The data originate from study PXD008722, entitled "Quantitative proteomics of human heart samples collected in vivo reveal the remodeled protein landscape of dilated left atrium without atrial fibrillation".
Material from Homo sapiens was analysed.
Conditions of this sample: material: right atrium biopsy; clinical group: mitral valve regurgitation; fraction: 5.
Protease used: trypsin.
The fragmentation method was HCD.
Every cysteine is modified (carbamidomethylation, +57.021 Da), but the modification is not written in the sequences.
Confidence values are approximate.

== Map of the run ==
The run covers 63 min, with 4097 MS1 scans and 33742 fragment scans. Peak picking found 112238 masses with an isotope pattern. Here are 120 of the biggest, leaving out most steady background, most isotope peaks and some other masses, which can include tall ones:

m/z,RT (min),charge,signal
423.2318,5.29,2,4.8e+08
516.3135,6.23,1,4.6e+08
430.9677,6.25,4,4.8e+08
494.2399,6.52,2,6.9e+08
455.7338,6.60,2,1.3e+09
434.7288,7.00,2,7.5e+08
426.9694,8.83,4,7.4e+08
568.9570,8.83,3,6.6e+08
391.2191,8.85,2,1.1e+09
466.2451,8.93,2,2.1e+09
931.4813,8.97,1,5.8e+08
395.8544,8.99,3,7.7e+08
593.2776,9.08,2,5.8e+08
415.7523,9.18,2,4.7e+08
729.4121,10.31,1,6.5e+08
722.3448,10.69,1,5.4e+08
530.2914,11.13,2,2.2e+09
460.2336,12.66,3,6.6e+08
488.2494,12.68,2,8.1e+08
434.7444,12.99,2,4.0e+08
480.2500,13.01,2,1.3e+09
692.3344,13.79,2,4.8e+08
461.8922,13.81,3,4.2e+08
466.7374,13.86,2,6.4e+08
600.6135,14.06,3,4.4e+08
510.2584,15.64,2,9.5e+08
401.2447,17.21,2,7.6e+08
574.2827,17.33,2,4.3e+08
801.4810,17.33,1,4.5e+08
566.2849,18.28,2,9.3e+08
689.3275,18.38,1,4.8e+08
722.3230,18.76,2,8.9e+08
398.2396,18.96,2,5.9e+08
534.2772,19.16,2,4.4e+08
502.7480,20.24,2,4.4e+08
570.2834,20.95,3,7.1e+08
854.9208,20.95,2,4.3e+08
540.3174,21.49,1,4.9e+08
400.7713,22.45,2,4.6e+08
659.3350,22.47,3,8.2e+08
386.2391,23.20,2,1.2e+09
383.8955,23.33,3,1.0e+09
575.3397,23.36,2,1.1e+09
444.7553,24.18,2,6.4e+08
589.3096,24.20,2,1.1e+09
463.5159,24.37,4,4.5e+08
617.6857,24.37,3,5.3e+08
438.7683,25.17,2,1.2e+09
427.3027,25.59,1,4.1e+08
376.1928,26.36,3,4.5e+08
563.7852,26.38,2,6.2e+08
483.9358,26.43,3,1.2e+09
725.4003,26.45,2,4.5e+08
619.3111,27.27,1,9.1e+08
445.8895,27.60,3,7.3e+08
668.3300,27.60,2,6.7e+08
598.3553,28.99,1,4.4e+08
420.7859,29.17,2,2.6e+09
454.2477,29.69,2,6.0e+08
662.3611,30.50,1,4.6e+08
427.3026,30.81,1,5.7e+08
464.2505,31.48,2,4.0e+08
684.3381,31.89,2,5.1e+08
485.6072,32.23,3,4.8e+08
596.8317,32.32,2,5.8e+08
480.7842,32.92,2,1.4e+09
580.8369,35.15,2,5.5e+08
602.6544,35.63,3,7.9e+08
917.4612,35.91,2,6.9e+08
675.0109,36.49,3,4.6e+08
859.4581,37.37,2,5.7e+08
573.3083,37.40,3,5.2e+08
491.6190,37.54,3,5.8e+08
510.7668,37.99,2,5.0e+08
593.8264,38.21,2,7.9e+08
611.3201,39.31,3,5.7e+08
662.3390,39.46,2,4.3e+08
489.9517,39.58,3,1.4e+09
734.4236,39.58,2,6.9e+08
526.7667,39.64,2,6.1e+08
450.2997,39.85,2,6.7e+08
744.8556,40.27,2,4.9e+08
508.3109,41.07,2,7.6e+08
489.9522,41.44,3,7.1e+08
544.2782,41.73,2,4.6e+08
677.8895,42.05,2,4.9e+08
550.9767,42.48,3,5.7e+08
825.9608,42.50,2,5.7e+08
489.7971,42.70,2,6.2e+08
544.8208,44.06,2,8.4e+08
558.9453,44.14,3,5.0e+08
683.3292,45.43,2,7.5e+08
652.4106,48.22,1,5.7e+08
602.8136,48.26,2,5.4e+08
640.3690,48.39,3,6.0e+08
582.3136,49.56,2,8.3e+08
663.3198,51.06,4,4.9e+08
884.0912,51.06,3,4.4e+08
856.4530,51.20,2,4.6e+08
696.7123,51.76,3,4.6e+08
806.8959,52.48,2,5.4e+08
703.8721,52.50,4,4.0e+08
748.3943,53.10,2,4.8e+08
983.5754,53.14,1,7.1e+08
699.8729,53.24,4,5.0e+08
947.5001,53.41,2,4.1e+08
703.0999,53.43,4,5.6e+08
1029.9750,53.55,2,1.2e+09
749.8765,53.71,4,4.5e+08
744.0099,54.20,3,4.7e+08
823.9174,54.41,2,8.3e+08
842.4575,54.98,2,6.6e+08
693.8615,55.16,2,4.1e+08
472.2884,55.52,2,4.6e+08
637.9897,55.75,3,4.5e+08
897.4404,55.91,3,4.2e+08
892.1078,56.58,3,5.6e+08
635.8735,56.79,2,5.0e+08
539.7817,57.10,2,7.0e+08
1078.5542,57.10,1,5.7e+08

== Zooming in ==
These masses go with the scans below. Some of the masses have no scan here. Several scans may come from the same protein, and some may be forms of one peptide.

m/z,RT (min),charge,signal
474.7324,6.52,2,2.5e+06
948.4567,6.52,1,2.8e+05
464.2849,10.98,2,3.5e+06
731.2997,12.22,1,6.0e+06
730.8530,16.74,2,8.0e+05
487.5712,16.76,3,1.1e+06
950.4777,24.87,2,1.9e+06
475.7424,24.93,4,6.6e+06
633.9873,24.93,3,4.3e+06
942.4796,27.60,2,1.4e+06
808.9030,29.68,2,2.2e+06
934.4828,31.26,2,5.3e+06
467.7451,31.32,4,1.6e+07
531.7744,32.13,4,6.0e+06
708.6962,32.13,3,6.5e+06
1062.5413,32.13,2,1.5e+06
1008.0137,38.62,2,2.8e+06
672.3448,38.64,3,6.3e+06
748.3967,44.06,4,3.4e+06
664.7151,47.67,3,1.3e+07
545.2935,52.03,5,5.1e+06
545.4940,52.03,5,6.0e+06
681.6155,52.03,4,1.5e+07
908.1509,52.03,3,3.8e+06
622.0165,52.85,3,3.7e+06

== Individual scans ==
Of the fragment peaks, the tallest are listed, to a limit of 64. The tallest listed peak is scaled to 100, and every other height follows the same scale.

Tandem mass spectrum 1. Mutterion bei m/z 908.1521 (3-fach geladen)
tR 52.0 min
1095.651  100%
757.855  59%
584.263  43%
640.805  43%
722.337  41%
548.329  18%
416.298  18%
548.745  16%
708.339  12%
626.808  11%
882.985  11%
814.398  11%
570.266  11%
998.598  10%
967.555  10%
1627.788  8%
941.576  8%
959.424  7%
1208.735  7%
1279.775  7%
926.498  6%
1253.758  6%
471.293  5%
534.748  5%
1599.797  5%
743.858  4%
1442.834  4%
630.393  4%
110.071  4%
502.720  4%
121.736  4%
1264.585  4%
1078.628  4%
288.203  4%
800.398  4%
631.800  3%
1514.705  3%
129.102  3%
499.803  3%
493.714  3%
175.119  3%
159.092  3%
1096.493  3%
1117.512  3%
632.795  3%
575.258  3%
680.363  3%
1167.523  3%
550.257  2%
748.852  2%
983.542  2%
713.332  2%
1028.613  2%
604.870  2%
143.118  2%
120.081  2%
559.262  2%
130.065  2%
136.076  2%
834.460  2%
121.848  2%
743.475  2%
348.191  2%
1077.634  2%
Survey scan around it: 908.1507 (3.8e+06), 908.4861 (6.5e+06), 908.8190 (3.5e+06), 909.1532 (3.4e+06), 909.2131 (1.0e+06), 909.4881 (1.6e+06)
Peak assignments: 416.298 is y(3) +LRK | 630.393 is y(5) +VD | 743.475 is y(6) +I | 941.576 is y(8) +PT | 471.293 is y(8)²⁺ | 998.598 is y(9) +G | 499.803 is y(9)²⁺ | 1095.651 is y(10) +P | 548.329 is y(10)²⁺ | 1208.735 is y(11) +L | 604.870 is y(11)²⁺ | 1279.775 is y(12) +A | 1442.834 is y(13) +Y | 959.424 is b(8) | 1096.493 is b(9) +H | 548.745 is b(9)²⁺ | 1167.523 is b(10) +A | 584.263 is b(10)²⁺ | 640.805 is b(11)²⁺ +L | 722.337 is b(12)²⁺ +Y | 1514.705 is b(13) +A | 757.855 is b(13)²⁺ | 1627.788 is b(14) +L | 814.398 is b(14)²⁺ | 129.102 is y(1)-H2O | 1077.634 is y(10)-H2O | 1078.628 is y(10)-NH3 | 575.258 is b(10)-H2O²⁺ | 631.800 is b(11)-H2O²⁺ | 713.332 is b(12)-H2O²⁺ | 748.852 is b(13)-H2O²⁺ | 143.118 is a(2) | 1599.797 is a(14) | 348.191 is ALY internal | 110.071 is imm H | 136.076 is imm Y
Candidate: GLEDCRLDHALYALPGPTIVDLRK, high, 99%
From: Heat shock protein beta-3 (HSPB3, Q12988)

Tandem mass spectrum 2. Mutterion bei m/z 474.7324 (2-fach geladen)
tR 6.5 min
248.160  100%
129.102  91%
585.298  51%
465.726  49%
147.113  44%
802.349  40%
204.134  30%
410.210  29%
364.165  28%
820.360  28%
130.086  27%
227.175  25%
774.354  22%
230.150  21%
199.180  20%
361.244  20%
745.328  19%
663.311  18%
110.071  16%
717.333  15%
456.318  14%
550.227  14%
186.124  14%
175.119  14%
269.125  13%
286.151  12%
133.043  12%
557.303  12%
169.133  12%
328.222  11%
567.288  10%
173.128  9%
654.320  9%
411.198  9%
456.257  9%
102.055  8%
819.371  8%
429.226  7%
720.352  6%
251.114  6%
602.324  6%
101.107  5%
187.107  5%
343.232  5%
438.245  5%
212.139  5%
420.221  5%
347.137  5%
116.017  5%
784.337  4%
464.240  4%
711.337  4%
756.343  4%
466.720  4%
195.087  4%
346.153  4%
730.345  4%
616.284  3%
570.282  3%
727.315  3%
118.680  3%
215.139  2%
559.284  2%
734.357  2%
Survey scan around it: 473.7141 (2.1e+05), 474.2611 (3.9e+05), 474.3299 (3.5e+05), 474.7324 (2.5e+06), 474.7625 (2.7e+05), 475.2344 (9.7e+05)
Peak assignments: 147.113 is y(1) +K | 204.134 is y(2) +G | 364.165 is y(3) +C | 550.227 is y(5) +GE | 663.311 is y(6) +L | 410.210 is y(7)²⁺ +R | 286.151 is b(2) +ER | 456.257 is b(4) +LG | 585.298 is b(5) +E | 745.328 is b(6) +C | 802.349 is b(7) +G | 129.102 is y(1)-H2O | 130.086 is y(1)-NH3 | 186.124 is y(2)-H2O | 187.107 is y(2)-NH3 | 346.153 is y(3)-H2O | 347.137 is y(3)-NH3 | 269.125 is b(2)-NH3 | 438.245 is b(4)-H2O | 567.288 is b(5)-H2O | 727.315 is b(6)-H2O | 784.337 is b(7)-H2O | 102.055 is a(1) | 557.303 is a(5) | 717.333 is a(6) | 774.354 is a(7) | 465.726 is prec-H2O²⁺ | 101.107 is imm K | 133.043 is imm C(cam)
Candidate: ERLGECGK, high, 99%
From: Leiomodin-2 (LMOD2, Q6P5Q4)

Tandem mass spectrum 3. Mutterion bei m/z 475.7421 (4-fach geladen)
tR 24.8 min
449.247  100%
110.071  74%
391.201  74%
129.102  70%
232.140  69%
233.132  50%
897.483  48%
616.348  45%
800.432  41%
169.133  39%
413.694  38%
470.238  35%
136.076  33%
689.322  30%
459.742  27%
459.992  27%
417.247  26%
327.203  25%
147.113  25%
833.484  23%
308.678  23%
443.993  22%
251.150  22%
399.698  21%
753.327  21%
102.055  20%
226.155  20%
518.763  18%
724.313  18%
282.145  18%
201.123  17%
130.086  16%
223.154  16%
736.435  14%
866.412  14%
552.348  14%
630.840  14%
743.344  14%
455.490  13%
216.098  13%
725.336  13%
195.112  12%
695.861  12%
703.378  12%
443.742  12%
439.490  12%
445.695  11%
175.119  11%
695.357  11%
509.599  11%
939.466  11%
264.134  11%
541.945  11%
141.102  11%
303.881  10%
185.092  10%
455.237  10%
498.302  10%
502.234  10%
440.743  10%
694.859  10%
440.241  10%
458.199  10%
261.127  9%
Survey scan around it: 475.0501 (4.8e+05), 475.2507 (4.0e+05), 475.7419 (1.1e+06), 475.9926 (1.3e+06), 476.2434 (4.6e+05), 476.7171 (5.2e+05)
Peak assignments: 147.113 is y(1) +K | 391.201 is y(3) +PM(+15.99) | 616.348 is y(5) +PK | 308.678 is y(5)²⁺ | 703.378 is y(6) +S | 800.432 is y(7) +P | 897.483 is y(8) +P | 449.247 is y(8)²⁺ | 261.127 is b(2) +M(+15.99)L | 753.327 is b(6) | 445.695 is b(7)²⁺ +H | 502.234 is b(8)²⁺ +L | 129.102 is y(1)-H2O | 130.086 is y(1)-NH3 | 327.203 is y(3)-CH4SO | 552.348 is y(5)-CH4SO | 736.435 is y(7)-CH4SO | 833.484 is y(8)-CH4SO | 417.247 is y(8)-CH4SO²⁺ | 440.241 is y(8)-H2O²⁺ | 689.322 is b(6)-CH4SO | 939.466 is b(8)-CH4SO | 233.132 is a(2) | 459.742 is prec-CH4SO⁴⁺ | 185.092 is PS internal | 195.112 is PP internal | 216.098 is NT internal | 223.154 is HL-CO internal | 226.155 is PK internal | 251.150 is HL internal | 264.134 is PPS-H2O internal | 282.145 is PPS internal | 110.071 is imm H | 136.076 is imm Y | 440.743 is y(8)-H2O²⁺ M+1 | 459.992 is prec-CH4SO⁴⁺ M+1
Candidate: M(+15.99)LNTNYHLPPSPKPM(+15.99)K, high, 99%
From: ATP synthase F(0) complex subunit 8 (MT-ATP8, P03928)

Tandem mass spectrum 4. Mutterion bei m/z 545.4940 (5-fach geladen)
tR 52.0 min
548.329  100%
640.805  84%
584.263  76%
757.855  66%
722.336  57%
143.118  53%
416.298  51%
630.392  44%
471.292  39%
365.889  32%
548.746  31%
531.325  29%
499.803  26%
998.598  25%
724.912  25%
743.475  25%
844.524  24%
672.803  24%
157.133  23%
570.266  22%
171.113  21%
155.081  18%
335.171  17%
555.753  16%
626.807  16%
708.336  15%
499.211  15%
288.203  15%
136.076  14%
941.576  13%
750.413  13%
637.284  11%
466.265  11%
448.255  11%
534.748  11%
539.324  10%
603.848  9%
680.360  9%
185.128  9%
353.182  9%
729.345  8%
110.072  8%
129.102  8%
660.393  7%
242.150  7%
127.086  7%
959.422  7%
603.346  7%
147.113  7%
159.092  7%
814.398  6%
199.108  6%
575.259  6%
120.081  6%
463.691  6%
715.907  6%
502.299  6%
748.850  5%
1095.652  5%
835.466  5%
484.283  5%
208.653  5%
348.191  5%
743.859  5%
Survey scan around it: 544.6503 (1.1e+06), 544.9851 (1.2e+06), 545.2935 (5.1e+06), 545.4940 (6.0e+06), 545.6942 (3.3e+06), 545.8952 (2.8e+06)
Peak assignments: 147.113 is y(1) +K | 416.298 is y(3) +LR | 208.653 is y(3)²⁺ | 531.325 is y(4) +D | 630.392 is y(5) +V | 743.475 is y(6) +I | 844.524 is y(7) +T | 941.576 is y(8) +P | 471.292 is y(8)²⁺ | 998.598 is y(9) +G | 499.803 is y(9)²⁺ | 1095.652 is y(10) +P | 548.329 is y(10)²⁺ | 365.889 is y(10)³⁺ | 171.113 is b(2) +GL | 959.422 is b(8) | 548.746 is b(9)²⁺ +H | 584.263 is b(10)²⁺ +A | 640.805 is b(11)²⁺ +L | 722.336 is b(12)²⁺ +Y | 757.855 is b(13)²⁺ +A | 814.398 is b(14)²⁺ +L | 129.102 is y(1)-H2O | 539.324 is y(10)-H2O²⁺ | 575.259 is b(10)-H2O²⁺ | 748.850 is b(13)-H2O²⁺ | 143.118 is a(2) | 127.086 is PG-CO internal | 155.081 is PG internal | 157.133 is AL-CO internal | 185.128 is AL internal | 199.108 is PT internal | 348.191 is ALY internal | 353.182 is PGPT internal | 466.265 is PGPTI internal | 110.072 is imm H | 136.076 is imm Y
Candidate: GLEDCRLDHALYALPGPTIVDLRK picked at isotope +1, high, 99%
From: Heat shock protein beta-3 (HSPB3, Q12988)

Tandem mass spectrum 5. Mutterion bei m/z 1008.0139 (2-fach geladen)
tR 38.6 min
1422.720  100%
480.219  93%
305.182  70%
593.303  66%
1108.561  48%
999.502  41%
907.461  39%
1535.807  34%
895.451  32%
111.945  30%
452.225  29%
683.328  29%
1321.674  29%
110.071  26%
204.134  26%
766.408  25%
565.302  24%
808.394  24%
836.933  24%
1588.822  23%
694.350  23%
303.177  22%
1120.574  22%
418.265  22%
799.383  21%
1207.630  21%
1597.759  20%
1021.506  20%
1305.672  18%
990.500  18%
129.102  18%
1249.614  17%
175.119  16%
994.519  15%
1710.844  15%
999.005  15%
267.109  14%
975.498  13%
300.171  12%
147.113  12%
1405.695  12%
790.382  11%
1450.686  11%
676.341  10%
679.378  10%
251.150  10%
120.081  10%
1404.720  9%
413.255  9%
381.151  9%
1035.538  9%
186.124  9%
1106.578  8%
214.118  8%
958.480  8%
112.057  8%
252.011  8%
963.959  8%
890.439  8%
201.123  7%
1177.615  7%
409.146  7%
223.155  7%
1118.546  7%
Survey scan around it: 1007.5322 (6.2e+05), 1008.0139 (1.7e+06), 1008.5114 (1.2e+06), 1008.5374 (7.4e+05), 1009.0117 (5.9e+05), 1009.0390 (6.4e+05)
Peak assignments: 147.113 is y(1) +K | 204.134 is y(2) +G | 305.182 is y(3) +T | 418.265 is y(4) +I | 679.378 is y(6) +NF | 766.408 is y(7) +S | 895.451 is y(8) +E | 994.519 is y(9) +V | 1108.561 is y(10) +N | 1207.630 is y(11) +V | 1321.674 is y(12) +N | 1422.720 is y(13) +T | 1535.807 is y(14) +I | 836.933 is y(15)²⁺ +H | 958.480 is y(17)²⁺ +NE | 214.118 is b(2) +VN | 480.219 is b(4) +EH | 593.303 is b(5) +I | 694.350 is b(6) +T | 808.394 is b(7) +N | 907.461 is b(8) +V | 1021.506 is b(9) +N | 1120.574 is b(10) +V | 1249.614 is b(11) +E | 1450.686 is b(13) +SN | 1597.759 is b(14) +F | 799.383 is b(14)²⁺ | 1710.844 is b(15) +I | 129.102 is y(1)-H2O | 1404.720 is y(13)-H2O | 1405.695 is y(13)-NH3 | 676.341 is b(6)-H2O | 790.382 is b(7)-H2O | 890.439 is b(8)-NH3 | 186.124 is a(2) | 452.225 is a(4) | 999.005 is prec-H2O²⁺ | 999.502 is prec-NH3²⁺ | 223.155 is HI-CO internal | 251.150 is HI internal | 267.109 is EH internal | 381.151 is NEH internal | 110.071 is imm H | 120.081 is imm F
Candidate: VNEHITNVNVESNFITGK, high, 99%
From: Leiomodin-2 (LMOD2, Q6P5Q4)

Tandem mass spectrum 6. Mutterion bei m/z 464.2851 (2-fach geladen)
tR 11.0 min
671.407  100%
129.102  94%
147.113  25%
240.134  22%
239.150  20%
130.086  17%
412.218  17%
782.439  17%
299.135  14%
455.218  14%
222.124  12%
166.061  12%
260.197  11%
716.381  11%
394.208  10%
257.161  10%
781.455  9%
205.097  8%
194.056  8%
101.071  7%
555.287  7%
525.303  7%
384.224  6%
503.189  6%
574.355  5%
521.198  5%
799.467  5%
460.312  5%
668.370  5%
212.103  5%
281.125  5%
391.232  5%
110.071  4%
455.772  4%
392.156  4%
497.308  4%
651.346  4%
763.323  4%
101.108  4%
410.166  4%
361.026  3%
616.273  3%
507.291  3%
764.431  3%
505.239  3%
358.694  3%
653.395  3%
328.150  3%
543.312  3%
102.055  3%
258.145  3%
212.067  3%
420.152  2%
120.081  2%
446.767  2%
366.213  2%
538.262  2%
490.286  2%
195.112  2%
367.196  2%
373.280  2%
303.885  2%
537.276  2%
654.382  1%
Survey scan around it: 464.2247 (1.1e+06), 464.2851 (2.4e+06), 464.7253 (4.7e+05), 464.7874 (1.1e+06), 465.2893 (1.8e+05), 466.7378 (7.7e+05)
Peak assignments: 147.113 is y(1) +K | 260.197 is y(2) +L | 373.280 is y(3) +I | 460.312 is y(4) +S | 574.355 is y(5) +N | 671.407 is y(6) +P | 799.467 is y(7) +Q | 257.161 is b(2) +KQ | 555.287 is b(5) +PNS | 668.370 is b(6) +I | 781.455 is b(7) +L | 391.232 is b(7)²⁺ | 129.102 is y(1)-H2O | 130.086 is y(1)-NH3 | 653.395 is y(6)-H2O | 654.382 is y(6)-NH3 | 782.439 is y(7)-NH3 | 239.150 is b(2)-H2O | 240.134 is b(2)-NH3 | 537.276 is b(5)-H2O | 538.262 is b(5)-NH3 | 651.346 is b(6)-NH3 | 764.431 is b(7)-NH3 | 101.108 is a(1) | 455.772 is prec-NH3²⁺ | 212.103 is PN internal | 281.125 is PNS-H2O internal | 299.135 is PNS internal | 412.218 is PNSI internal | 525.303 is PNSIL internal | 101.071 is imm Q
Candidate: KQPNSILK, high, 99%
From: Leiomodin-2 (LMOD2, Q6P5Q4)

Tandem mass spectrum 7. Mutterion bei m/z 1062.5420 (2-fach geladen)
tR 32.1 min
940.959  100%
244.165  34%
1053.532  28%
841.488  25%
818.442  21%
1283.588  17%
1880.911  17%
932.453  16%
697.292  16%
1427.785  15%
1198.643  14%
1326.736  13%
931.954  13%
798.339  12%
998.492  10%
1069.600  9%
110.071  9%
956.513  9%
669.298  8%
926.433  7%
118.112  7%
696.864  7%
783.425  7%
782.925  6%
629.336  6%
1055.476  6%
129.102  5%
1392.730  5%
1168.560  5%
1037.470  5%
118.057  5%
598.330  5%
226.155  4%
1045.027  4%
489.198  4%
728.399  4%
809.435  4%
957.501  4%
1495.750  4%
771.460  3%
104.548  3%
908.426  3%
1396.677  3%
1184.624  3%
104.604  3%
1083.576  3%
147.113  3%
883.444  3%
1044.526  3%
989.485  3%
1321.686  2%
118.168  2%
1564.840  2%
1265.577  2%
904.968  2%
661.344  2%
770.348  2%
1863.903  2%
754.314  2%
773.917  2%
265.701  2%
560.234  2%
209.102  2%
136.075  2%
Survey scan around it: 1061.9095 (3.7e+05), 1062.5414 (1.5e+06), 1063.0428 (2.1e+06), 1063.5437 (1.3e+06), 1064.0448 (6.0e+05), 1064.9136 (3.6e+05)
Peak assignments: 147.113 is y(1) +K | 244.165 is y(2) +P | 629.336 is y(5) +NRD | 728.399 is y(6) +V | 841.488 is y(7) +L | 956.513 is y(8) +D | 1069.600 is y(9) +I | 1198.643 is y(10) +E | 1326.736 is y(11) +K | 1427.785 is y(12) +T | 1564.840 is y(13) +H | 782.925 is y(13)²⁺ | 818.442 is y(14)²⁺ +A | 489.198 is b(4) | 560.234 is b(5) +A | 697.292 is b(6) +H | 798.339 is b(7) +T | 926.433 is b(8) +K | 1055.476 is b(9) +E | 1168.560 is b(10) +I | 1283.588 is b(11) +D | 1396.677 is b(12) +L | 1495.750 is b(13) +V | 883.444 is b(15)²⁺ +NR | 1880.911 is b(16) +D | 940.959 is b(16)²⁺ | 989.485 is b(17)²⁺ +P | 129.102 is y(1)-H2O | 226.155 is y(2)-H2O | 773.917 is y(13)-H2O²⁺ | 809.435 is y(14)-H2O²⁺ | 908.426 is b(8)-H2O | 1037.470 is b(9)-H2O | 1265.577 is b(11)-H2O | 931.954 is b(16)-H2O²⁺ | 932.453 is b(16)-NH3²⁺ | 669.298 is a(6) | 770.348 is a(7) | 1053.532 is prec-H2O²⁺ | 209.102 is AH internal | 110.071 is imm H | 136.075 is imm Y | 783.425 is y(13)²⁺ M+1
Candidate: (-17.03)-QVYDAHTKEIDLVNRDPK, high, 99%
From: Caveolin-1 (CAV1, Q03135)

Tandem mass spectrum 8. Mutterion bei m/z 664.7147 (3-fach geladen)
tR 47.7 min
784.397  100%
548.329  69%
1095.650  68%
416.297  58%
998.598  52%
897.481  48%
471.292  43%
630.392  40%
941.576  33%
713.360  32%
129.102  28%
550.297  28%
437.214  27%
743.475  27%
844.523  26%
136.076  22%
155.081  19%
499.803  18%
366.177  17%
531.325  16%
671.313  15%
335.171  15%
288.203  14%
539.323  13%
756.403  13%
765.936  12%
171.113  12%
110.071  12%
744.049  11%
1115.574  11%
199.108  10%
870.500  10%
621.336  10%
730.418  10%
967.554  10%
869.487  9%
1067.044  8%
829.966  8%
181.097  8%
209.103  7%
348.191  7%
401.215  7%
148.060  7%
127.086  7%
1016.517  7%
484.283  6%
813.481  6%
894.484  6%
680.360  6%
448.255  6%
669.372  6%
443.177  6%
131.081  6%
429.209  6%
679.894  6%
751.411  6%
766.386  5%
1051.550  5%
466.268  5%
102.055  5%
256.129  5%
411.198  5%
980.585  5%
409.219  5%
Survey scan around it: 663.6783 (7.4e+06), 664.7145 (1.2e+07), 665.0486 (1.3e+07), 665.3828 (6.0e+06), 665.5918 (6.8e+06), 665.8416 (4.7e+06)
Relative to scan 1, the neutral mass is about 730.31 Da lighter. Shared peaks include scan 1's y(5), y(6), y(8), y(8)²⁺, y(9), y(9)²⁺, y(10) and y(10)²⁺. Moved by the same mass: that scan's b(9) to 366.177 (b(3) here), b(10) to 437.214 (b(4) here), b(13) to 784.397 (b(7) here), b(14) to 897.481 (b(8) here).
Peak assignments: 416.297 is y(3) +LRK | 531.325 is y(4) +D | 630.392 is y(5) +V | 743.475 is y(6) +I | 844.523 is y(7) +T | 941.576 is y(8) +P | 471.292 is y(8)²⁺ | 998.598 is y(9) +G | 499.803 is y(9)²⁺ | 1095.650 is y(10) +P | 548.329 is y(10)²⁺ | 366.177 is b(3) +LDH | 437.214 is b(4) +A | 550.297 is b(5) +L | 713.360 is b(6) +Y | 784.397 is b(7) +A | 897.481 is b(8) +L | 1051.550 is b(10) +PG | 129.102 is y(1)-H2O | 980.585 is y(9)-H2O | 539.323 is y(10)-H2O²⁺ | 766.386 is b(7)-H2O | 409.219 is a(4) | 756.403 is a(7) | 869.487 is a(8) | 127.086 is PG-CO internal | 155.081 is PG internal | 171.113 is PT-CO internal | 181.097 is PT-H2O internal | 199.108 is PT internal | 209.103 is HA internal | 256.129 is GPT internal | 348.191 is ALY internal | 466.268 is PGPTI internal | 110.071 is imm H | 136.076 is imm Y
Candidate: LDHALYALPGPTIVDLRK, high, 99%
From: Heat shock protein beta-3 (HSPB3, Q12988)

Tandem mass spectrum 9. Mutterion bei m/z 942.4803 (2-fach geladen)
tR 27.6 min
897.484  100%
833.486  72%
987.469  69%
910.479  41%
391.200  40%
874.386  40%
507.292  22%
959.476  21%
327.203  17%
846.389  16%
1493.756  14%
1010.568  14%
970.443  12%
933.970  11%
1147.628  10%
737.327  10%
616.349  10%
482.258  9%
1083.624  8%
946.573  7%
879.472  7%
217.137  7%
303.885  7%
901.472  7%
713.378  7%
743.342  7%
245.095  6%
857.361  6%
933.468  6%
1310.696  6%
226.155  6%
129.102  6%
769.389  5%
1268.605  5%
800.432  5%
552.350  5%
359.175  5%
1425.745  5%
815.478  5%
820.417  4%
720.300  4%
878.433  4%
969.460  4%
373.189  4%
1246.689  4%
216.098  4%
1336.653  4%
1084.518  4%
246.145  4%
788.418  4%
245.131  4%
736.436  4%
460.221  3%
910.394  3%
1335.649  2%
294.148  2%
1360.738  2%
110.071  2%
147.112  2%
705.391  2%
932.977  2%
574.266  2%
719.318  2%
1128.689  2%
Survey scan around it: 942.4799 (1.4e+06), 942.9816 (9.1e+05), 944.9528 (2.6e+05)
Against scan 3, the neutral mass is about 15.99 Da lighter. The peaks in common include that scan's y(1), y(3), y(5), y(7) and y(8). Shifted by that mass: that scan's b(2) to 245.131, b(6) to 737.327.
Peak assignments: 147.112 is y(1) +K | 294.148 is y(2) +M(+15.99) | 391.200 is y(3) +P | 616.349 is y(5) +PK | 800.432 is y(7) +PS | 897.484 is y(8) +P | 1010.568 is y(9) +L | 1147.628 is y(10) +H | 1310.696 is y(11) +Y | 820.417 is y(14)²⁺ +NTN | 245.131 is b(2) +ML | 359.175 is b(3) +N | 460.221 is b(4) +T | 574.266 is b(5) +N | 737.327 is b(6) +Y | 874.386 is b(7) +H | 987.469 is b(8) +L | 1084.518 is b(9) +P | 1268.605 is b(11) +PS | 1493.756 is b(13) +PK | 129.102 is y(1)-H2O | 327.203 is y(3)-CH4SO | 373.189 is y(3)-H2O | 552.350 is y(5)-CH4SO | 736.436 is y(7)-CH4SO | 833.486 is y(8)-CH4SO | 879.472 is y(8)-H2O | 946.573 is y(9)-CH4SO | 1083.624 is y(10)-CH4SO | 1246.689 is y(11)-CH4SO | 1360.738 is y(12)-CH4SO | 788.418 is y(14)-CH4SO²⁺ | 719.318 is b(6)-H2O | 720.300 is b(6)-NH3 | 857.361 is b(7)-NH3 | 969.460 is b(8)-H2O | 970.443 is b(8)-NH3 | 217.137 is a(2) | 846.389 is a(7) | 959.476 is a(8) | 910.479 is prec-CH4SO²⁺ | 933.468 is prec-H2O²⁺ | 933.970 is prec-NH3²⁺ | 216.098 is NT internal | 226.155 is PK internal | 245.095 is PM(+15.99) internal | 507.292 is PPSPK internal | 110.071 is imm H
Candidate: MLNTNYHLPPSPKPM(+15.99)K, high, 99%
From: ATP synthase F(0) complex subunit 8 (MT-ATP8, P03928)

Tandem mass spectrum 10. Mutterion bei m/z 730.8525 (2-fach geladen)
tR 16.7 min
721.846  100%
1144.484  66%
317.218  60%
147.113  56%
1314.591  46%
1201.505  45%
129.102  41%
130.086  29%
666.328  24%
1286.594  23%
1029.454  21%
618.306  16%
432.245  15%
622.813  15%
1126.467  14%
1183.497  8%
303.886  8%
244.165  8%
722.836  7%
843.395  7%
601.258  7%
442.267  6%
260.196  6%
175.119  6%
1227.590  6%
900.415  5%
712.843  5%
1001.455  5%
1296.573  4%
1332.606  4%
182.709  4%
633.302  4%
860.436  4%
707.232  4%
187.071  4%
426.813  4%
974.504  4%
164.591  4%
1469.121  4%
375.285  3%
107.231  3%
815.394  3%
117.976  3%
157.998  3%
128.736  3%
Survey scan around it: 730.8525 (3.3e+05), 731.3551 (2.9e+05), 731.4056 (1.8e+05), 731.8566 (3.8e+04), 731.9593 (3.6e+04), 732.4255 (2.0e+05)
Peak assignments: 147.113 is y(1) +K | 260.196 is y(2) +L | 317.218 is y(3) +G | 432.245 is y(4) +D | 618.306 is y(6) +GE | 860.436 is y(8) +EL | 622.813 is y(12)²⁺ | 666.328 is y(13)²⁺ +S | 843.395 is b(8) | 900.415 is b(9) +G | 1029.454 is b(10) +E | 1144.484 is b(11) +D | 1201.505 is b(12) +G | 1314.591 is b(13) +L | 129.102 is y(1)-H2O | 130.086 is y(1)-NH3 | 1227.590 is y(12)-NH3 | 1126.467 is b(11)-H2O | 1183.497 is b(12)-H2O | 1296.573 is b(13)-H2O | 815.394 is a(8) | 1286.594 is a(13) | 721.846 is prec-H2O²⁺ | 187.071 is GE internal
Candidate: ESGNGRELGEDGLK, high, 99%
From: Aldehyde dehydrogenase X, mitochondrial (ALDH1B1, P30837)

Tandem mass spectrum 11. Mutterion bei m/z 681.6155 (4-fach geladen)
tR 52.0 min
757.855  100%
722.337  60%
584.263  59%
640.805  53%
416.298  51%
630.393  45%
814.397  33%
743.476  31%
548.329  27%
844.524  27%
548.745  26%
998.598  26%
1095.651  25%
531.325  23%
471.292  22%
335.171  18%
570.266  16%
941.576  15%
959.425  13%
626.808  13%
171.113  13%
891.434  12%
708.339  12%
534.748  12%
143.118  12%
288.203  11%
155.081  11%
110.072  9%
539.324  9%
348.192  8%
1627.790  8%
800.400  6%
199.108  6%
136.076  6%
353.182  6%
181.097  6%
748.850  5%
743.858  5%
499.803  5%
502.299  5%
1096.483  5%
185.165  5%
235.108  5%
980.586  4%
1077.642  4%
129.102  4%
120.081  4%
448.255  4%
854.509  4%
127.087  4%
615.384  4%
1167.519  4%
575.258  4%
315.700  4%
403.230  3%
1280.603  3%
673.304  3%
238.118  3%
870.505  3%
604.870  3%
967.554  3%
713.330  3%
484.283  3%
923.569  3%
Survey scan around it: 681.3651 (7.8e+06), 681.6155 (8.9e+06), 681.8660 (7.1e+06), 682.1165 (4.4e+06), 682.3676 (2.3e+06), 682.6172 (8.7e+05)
Peak assignments: 416.298 is y(3) +LRK | 531.325 is y(4) +D | 630.393 is y(5) +V | 315.700 is y(5)²⁺ | 743.476 is y(6) +I | 844.524 is y(7) +T | 941.576 is y(8) +P | 471.292 is y(8)²⁺ | 998.598 is y(9) +G | 499.803 is y(9)²⁺ | 1095.651 is y(10) +P | 548.329 is y(10)²⁺ | 604.870 is y(11)²⁺ +L | 171.113 is b(2) +GL | 959.425 is b(8) | 1096.483 is b(9) +H | 548.745 is b(9)²⁺ | 1167.519 is b(10) +A | 584.263 is b(10)²⁺ | 1280.603 is b(11) +L | 640.805 is b(11)²⁺ | 722.337 is b(12)²⁺ +Y | 757.855 is b(13)²⁺ +A | 1627.790 is b(14) +L | 814.397 is b(14)²⁺ | 891.434 is b(16)²⁺ +PG | 129.102 is y(1)-H2O | 923.569 is y(8)-H2O | 980.586 is y(9)-H2O | 1077.642 is y(10)-H2O | 539.324 is y(10)-H2O²⁺ | 575.258 is b(10)-H2O²⁺ | 713.330 is b(12)-H2O²⁺ | 748.850 is b(13)-H2O²⁺ | 143.118 is a(2) | 127.087 is PG-CO internal | 155.081 is PG internal | 181.097 is PT-H2O internal | 199.108 is PT internal | 235.108 is YA internal | 348.192 is ALY internal | 353.182 is PGPT internal | 484.283 is VDLR internal | 110.072 is imm H | 136.076 is imm Y
Candidate: GLEDCRLDHALYALPGPTIVDLRK picked at isotope +1, high, 99%
From: Heat shock protein beta-3 (HSPB3, Q12988)

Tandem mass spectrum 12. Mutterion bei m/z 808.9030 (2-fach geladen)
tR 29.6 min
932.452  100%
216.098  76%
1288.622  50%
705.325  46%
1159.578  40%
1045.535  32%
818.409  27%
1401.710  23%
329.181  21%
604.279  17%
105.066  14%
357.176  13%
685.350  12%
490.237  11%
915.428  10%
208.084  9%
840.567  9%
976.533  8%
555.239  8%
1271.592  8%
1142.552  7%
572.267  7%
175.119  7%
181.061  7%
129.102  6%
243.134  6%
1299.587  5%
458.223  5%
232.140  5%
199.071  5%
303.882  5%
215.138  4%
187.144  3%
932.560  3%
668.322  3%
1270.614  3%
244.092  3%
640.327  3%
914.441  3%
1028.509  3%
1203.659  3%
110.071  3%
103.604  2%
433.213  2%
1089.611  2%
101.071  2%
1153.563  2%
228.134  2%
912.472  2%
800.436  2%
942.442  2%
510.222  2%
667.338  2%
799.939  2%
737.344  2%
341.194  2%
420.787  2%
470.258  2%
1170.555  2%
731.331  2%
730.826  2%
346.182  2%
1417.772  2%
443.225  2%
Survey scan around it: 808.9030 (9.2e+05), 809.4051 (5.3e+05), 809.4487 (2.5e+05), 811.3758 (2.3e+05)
Peak assignments: 175.119 is y(1) +R | 232.140 is y(2) +G | 346.182 is y(3) +N | 433.213 is y(4) +S | 490.237 is y(5) +G | 604.279 is y(6) +N | 705.325 is y(7) +T | 818.409 is y(8) +L | 932.452 is y(9) +N | 1045.535 is y(10) +I | 1159.578 is y(11) +N | 1288.622 is y(12) +E | 1401.710 is y(13) +I | 216.098 is b(2) +SQ | 329.181 is b(3) +I | 458.223 is b(4) +E | 572.267 is b(5) +N | 685.350 is b(6) +I | 912.472 is b(8) +NL | 914.441 is y(9)-H2O | 915.428 is y(9)-NH3 | 1028.509 is y(10)-NH3 | 1142.552 is y(11)-NH3 | 1270.614 is y(12)-H2O | 1271.592 is y(12)-NH3 | 199.071 is b(2)-NH3 | 555.239 is b(5)-NH3 | 667.338 is b(6)-H2O | 668.322 is b(6)-NH3 | 187.144 is LT-CO internal | 215.138 is LT internal | 228.134 is NI internal | 243.134 is IE internal | 244.092 is EN internal | 357.176 is IEN internal | 443.225 is NLTN internal | 470.258 is IENI internal | 101.071 is imm Q
Candidate: SQIENINLTNGSNGR, high, 99%
From: Leiomodin-2 (LMOD2, Q6P5Q4)

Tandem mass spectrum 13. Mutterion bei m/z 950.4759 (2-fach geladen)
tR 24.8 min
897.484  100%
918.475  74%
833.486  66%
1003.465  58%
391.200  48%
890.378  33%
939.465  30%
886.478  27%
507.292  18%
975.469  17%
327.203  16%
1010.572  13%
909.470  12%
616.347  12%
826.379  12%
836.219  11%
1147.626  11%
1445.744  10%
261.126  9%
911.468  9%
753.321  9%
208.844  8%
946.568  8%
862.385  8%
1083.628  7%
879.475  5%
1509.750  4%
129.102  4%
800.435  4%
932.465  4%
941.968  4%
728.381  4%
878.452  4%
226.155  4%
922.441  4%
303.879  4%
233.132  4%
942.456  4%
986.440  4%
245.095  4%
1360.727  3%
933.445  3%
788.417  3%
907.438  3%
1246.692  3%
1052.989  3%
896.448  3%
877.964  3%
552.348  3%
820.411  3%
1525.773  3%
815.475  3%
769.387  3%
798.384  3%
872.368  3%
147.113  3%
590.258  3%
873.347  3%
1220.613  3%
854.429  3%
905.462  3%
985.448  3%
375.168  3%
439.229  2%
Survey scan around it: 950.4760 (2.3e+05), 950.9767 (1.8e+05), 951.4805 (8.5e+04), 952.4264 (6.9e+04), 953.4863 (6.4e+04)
The same neutral mass as scan 3, at another charge and at about the same time. The peaks in common include that scan's b(2), b(6), y(1), y(3), y(5), y(7) and y(8).
Peak assignments: 147.113 is y(1) +K | 391.200 is y(3) +PM(+15.99) | 616.347 is y(5) +PK | 800.435 is y(7) +PS | 897.484 is y(8) +P | 1010.572 is y(9) +L | 1147.626 is y(10) +H | 1525.773 is y(13) +TNY | 820.411 is y(14)²⁺ +N | 261.126 is b(2) +M(+15.99)L | 375.168 is b(3) +N | 590.258 is b(5) +TN | 753.321 is b(6) +Y | 890.378 is b(7) +H | 1003.465 is b(8) +L | 1509.750 is b(13) | 129.102 is y(1)-H2O | 327.203 is y(3)-CH4SO | 552.348 is y(5)-CH4SO | 833.486 is y(8)-CH4SO | 879.475 is y(8)-H2O | 946.568 is y(9)-CH4SO | 1083.628 is y(10)-CH4SO | 1246.692 is y(11)-CH4SO | 1360.727 is y(12)-CH4SO | 788.417 is y(14)-CH4SO²⁺ | 826.379 is b(7)-CH4SO | 872.368 is b(7)-H2O | 873.347 is b(7)-NH3 | 939.465 is b(8)-CH4SO | 985.448 is b(8)-H2O | 986.440 is b(8)-NH3 | 1445.744 is b(13)-CH4SO | 233.132 is a(2) | 862.385 is a(7) | 975.469 is a(8) | 918.475 is prec-CH4SO²⁺ | 941.968 is prec-NH3²⁺ | 226.155 is PK internal | 245.095 is PM(+15.99) internal | 507.292 is PPSPK internal
Candidate: M(+15.99)LNTNYHLPPSPKPM(+15.99)K, high, 99%
From: ATP synthase F(0) complex subunit 8 (MT-ATP8, P03928)

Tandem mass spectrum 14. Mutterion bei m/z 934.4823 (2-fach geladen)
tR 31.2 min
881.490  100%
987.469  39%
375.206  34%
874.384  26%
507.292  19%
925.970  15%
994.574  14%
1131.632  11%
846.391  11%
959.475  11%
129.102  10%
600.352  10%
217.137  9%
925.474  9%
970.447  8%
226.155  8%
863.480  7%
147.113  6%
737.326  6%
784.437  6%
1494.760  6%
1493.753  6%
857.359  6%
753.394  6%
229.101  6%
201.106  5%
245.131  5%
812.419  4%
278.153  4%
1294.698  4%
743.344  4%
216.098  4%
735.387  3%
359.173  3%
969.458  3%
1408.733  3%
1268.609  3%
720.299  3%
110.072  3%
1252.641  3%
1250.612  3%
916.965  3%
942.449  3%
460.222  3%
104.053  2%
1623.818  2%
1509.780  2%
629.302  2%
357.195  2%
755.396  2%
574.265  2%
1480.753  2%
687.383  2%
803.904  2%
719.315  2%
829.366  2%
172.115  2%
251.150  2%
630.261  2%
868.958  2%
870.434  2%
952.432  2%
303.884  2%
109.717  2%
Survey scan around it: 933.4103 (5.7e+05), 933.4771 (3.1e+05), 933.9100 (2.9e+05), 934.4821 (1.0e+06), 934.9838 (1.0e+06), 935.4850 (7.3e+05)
Compared with scan 9, this peptide measures about 16.00 Da lighter. Shared peaks include scan 9's b(4), b(5), b(6), b(7), b(8), b(11), b(13) and y(1). Moved by the same mass: scan 9's y(2) to 278.153, y(3) to 375.206, y(5) to 600.352, y(7) to 784.437, y(8) to 881.490.
Peak assignments: 147.113 is y(1) +K | 278.153 is y(2) +M | 375.206 is y(3) +P | 600.352 is y(5) +PK | 687.383 is y(6) +S | 784.437 is y(7) +P | 881.490 is y(8) +P | 994.574 is y(9) +L | 1131.632 is y(10) +H | 1294.698 is y(11) +Y | 1408.733 is y(12) +N | 1509.780 is y(13) +T | 755.396 is y(13)²⁺ | 1623.818 is y(14) +N | 812.419 is y(14)²⁺ | 868.958 is y(15)²⁺ +L | 245.131 is b(2) +ML | 359.173 is b(3) +N | 460.222 is b(4) +T | 574.265 is b(5) +N | 737.326 is b(6) +Y | 874.384 is b(7) +H | 987.469 is b(8) +L | 1268.609 is b(11) +PPS | 1493.753 is b(13) +PK | 129.102 is y(1)-H2O | 357.195 is y(3)-H2O | 863.480 is y(8)-H2O | 803.904 is y(14)-NH3²⁺ | 719.315 is b(6)-H2O | 720.299 is b(6)-NH3 | 857.359 is b(7)-NH3 | 969.458 is b(8)-H2O | 970.447 is b(8)-NH3 | 217.137 is a(2) | 846.391 is a(7) | 959.475 is a(8) | 925.474 is prec-H2O²⁺ | 925.970 is prec-NH3²⁺ | 201.106 is PM-CO internal | 216.098 is NT internal | 226.155 is PK internal | 229.101 is PM internal | 251.150 is HL internal | 507.292 is PPSPK internal | 104.053 is imm M | 110.072 is imm H | 1494.760 is b(13) M+1
Candidate: MLNTNYHLPPSPKPMK, high, 99%
From: ATP synthase F(0) complex subunit 8 (MT-ATP8, P03928)

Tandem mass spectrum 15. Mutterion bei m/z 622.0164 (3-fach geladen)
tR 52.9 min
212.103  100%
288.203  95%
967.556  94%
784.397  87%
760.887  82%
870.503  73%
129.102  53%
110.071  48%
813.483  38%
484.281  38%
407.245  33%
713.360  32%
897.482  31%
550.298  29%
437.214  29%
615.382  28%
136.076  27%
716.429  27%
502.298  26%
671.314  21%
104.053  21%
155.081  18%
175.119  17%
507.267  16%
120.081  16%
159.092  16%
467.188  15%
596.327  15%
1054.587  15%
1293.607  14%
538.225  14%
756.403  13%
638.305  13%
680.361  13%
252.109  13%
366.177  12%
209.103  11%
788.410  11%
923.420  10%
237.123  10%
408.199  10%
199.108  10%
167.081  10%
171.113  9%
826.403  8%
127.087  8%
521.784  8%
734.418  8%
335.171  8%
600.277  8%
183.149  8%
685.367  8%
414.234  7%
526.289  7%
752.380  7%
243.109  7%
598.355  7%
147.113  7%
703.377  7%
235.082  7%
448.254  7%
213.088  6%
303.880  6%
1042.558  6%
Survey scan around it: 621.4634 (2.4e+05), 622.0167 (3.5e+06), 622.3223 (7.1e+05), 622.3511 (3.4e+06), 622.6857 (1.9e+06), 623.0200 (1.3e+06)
Against scan 8, this peptide measures about 128.09 Da lighter. Shared peaks include that scan's b(3), b(4), b(5), b(6), b(7) and b(8). Moved by the same mass: that scan's y(3) to 288.203 (y(2) here), y(5) to 502.298 (y(4) here), y(6) to 615.382 (y(5) here), y(7) to 716.429 (y(6) here), y(8) to 813.483 (y(7) here).
Peak assignments: 175.119 is y(1) +R | 288.203 is y(2) +L | 502.298 is y(4) +VD | 615.382 is y(5) +I | 716.429 is y(6) +T | 813.483 is y(7) +P | 407.245 is y(7)²⁺ | 870.503 is y(8) +G | 967.556 is y(9) +P | 484.281 is y(9)²⁺ | 366.177 is b(3) +LDH | 437.214 is b(4) +A | 550.298 is b(5) +L | 713.360 is b(6) +Y | 784.397 is b(7) +A | 897.482 is b(8) +L | 598.355 is y(5)-NH3 | 685.367 is a(6) | 756.403 is a(7) | 127.087 is PG-CO internal | 155.081 is PG internal | 171.113 is PT-CO internal | 199.108 is PT internal | 209.103 is HA internal | 526.289 is PTIVD internal | 110.071 is imm H | 136.076 is imm Y
Candidate: LDHALYALPGPTIVDLR, high, 99%
From: Heat shock protein beta-3 (HSPB3, Q12988)

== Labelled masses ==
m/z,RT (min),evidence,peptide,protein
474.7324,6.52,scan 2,ERLGECGK,LMOD2
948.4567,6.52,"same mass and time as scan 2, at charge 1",ERLGECGK,LMOD2
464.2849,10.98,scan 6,KQPNSILK,LMOD2
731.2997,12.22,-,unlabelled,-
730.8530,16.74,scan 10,ESGNGRELGEDGLK,ALDH1B1
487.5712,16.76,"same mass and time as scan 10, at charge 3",ESGNGRELGEDGLK,ALDH1B1
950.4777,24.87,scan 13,M(+15.99)LNTNYHLPPSPKPM(+15.99)K,MT-ATP8
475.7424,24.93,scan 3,M(+15.99)LNTNYHLPPSPKPM(+15.99)K,MT-ATP8
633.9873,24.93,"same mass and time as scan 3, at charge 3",M(+15.99)LNTNYHLPPSPKPM(+15.99)K,MT-ATP8
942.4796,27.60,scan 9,MLNTNYHLPPSPKPM(+15.99)K,MT-ATP8
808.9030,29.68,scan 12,SQIENINLTNGSNGR,LMOD2
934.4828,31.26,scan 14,MLNTNYHLPPSPKPMK,MT-ATP8
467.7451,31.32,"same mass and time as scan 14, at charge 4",MLNTNYHLPPSPKPMK,MT-ATP8
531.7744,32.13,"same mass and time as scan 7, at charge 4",(-17.03)-QVYDAHTKEIDLVNRDPK,CAV1
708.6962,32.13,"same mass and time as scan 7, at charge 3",(-17.03)-QVYDAHTKEIDLVNRDPK,CAV1
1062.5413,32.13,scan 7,(-17.03)-QVYDAHTKEIDLVNRDPK,CAV1
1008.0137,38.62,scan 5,VNEHITNVNVESNFITGK,LMOD2
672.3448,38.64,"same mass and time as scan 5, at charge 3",VNEHITNVNVESNFITGK,LMOD2
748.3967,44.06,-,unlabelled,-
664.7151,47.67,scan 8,LDHALYALPGPTIVDLRK,HSPB3
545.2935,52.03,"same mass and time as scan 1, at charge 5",GLEDCRLDHALYALPGPTIVDLRK,HSPB3
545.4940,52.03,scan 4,GLEDCRLDHALYALPGPTIVDLRK picked at isotope +1,HSPB3
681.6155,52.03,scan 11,GLEDCRLDHALYALPGPTIVDLRK picked at isotope +1,HSPB3
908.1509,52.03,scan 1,GLEDCRLDHALYALPGPTIVDLRK,HSPB3
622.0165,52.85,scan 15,LDHALYALPGPTIVDLR,HSPB3

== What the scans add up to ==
- Scans 1, 4, 8, 11 and 15: 3 peptides of Heat shock protein beta-3 (HSPB3, Q12988). These scans cover residues 24-47 of its 150 residues.
- Scans 2, 5, 6 and 12: 4 peptides of Leiomodin-2 (LMOD2, Q6P5Q4). These scans cover residues 84-91, 168-182, 266-283 and 487-494 of its 547 residues.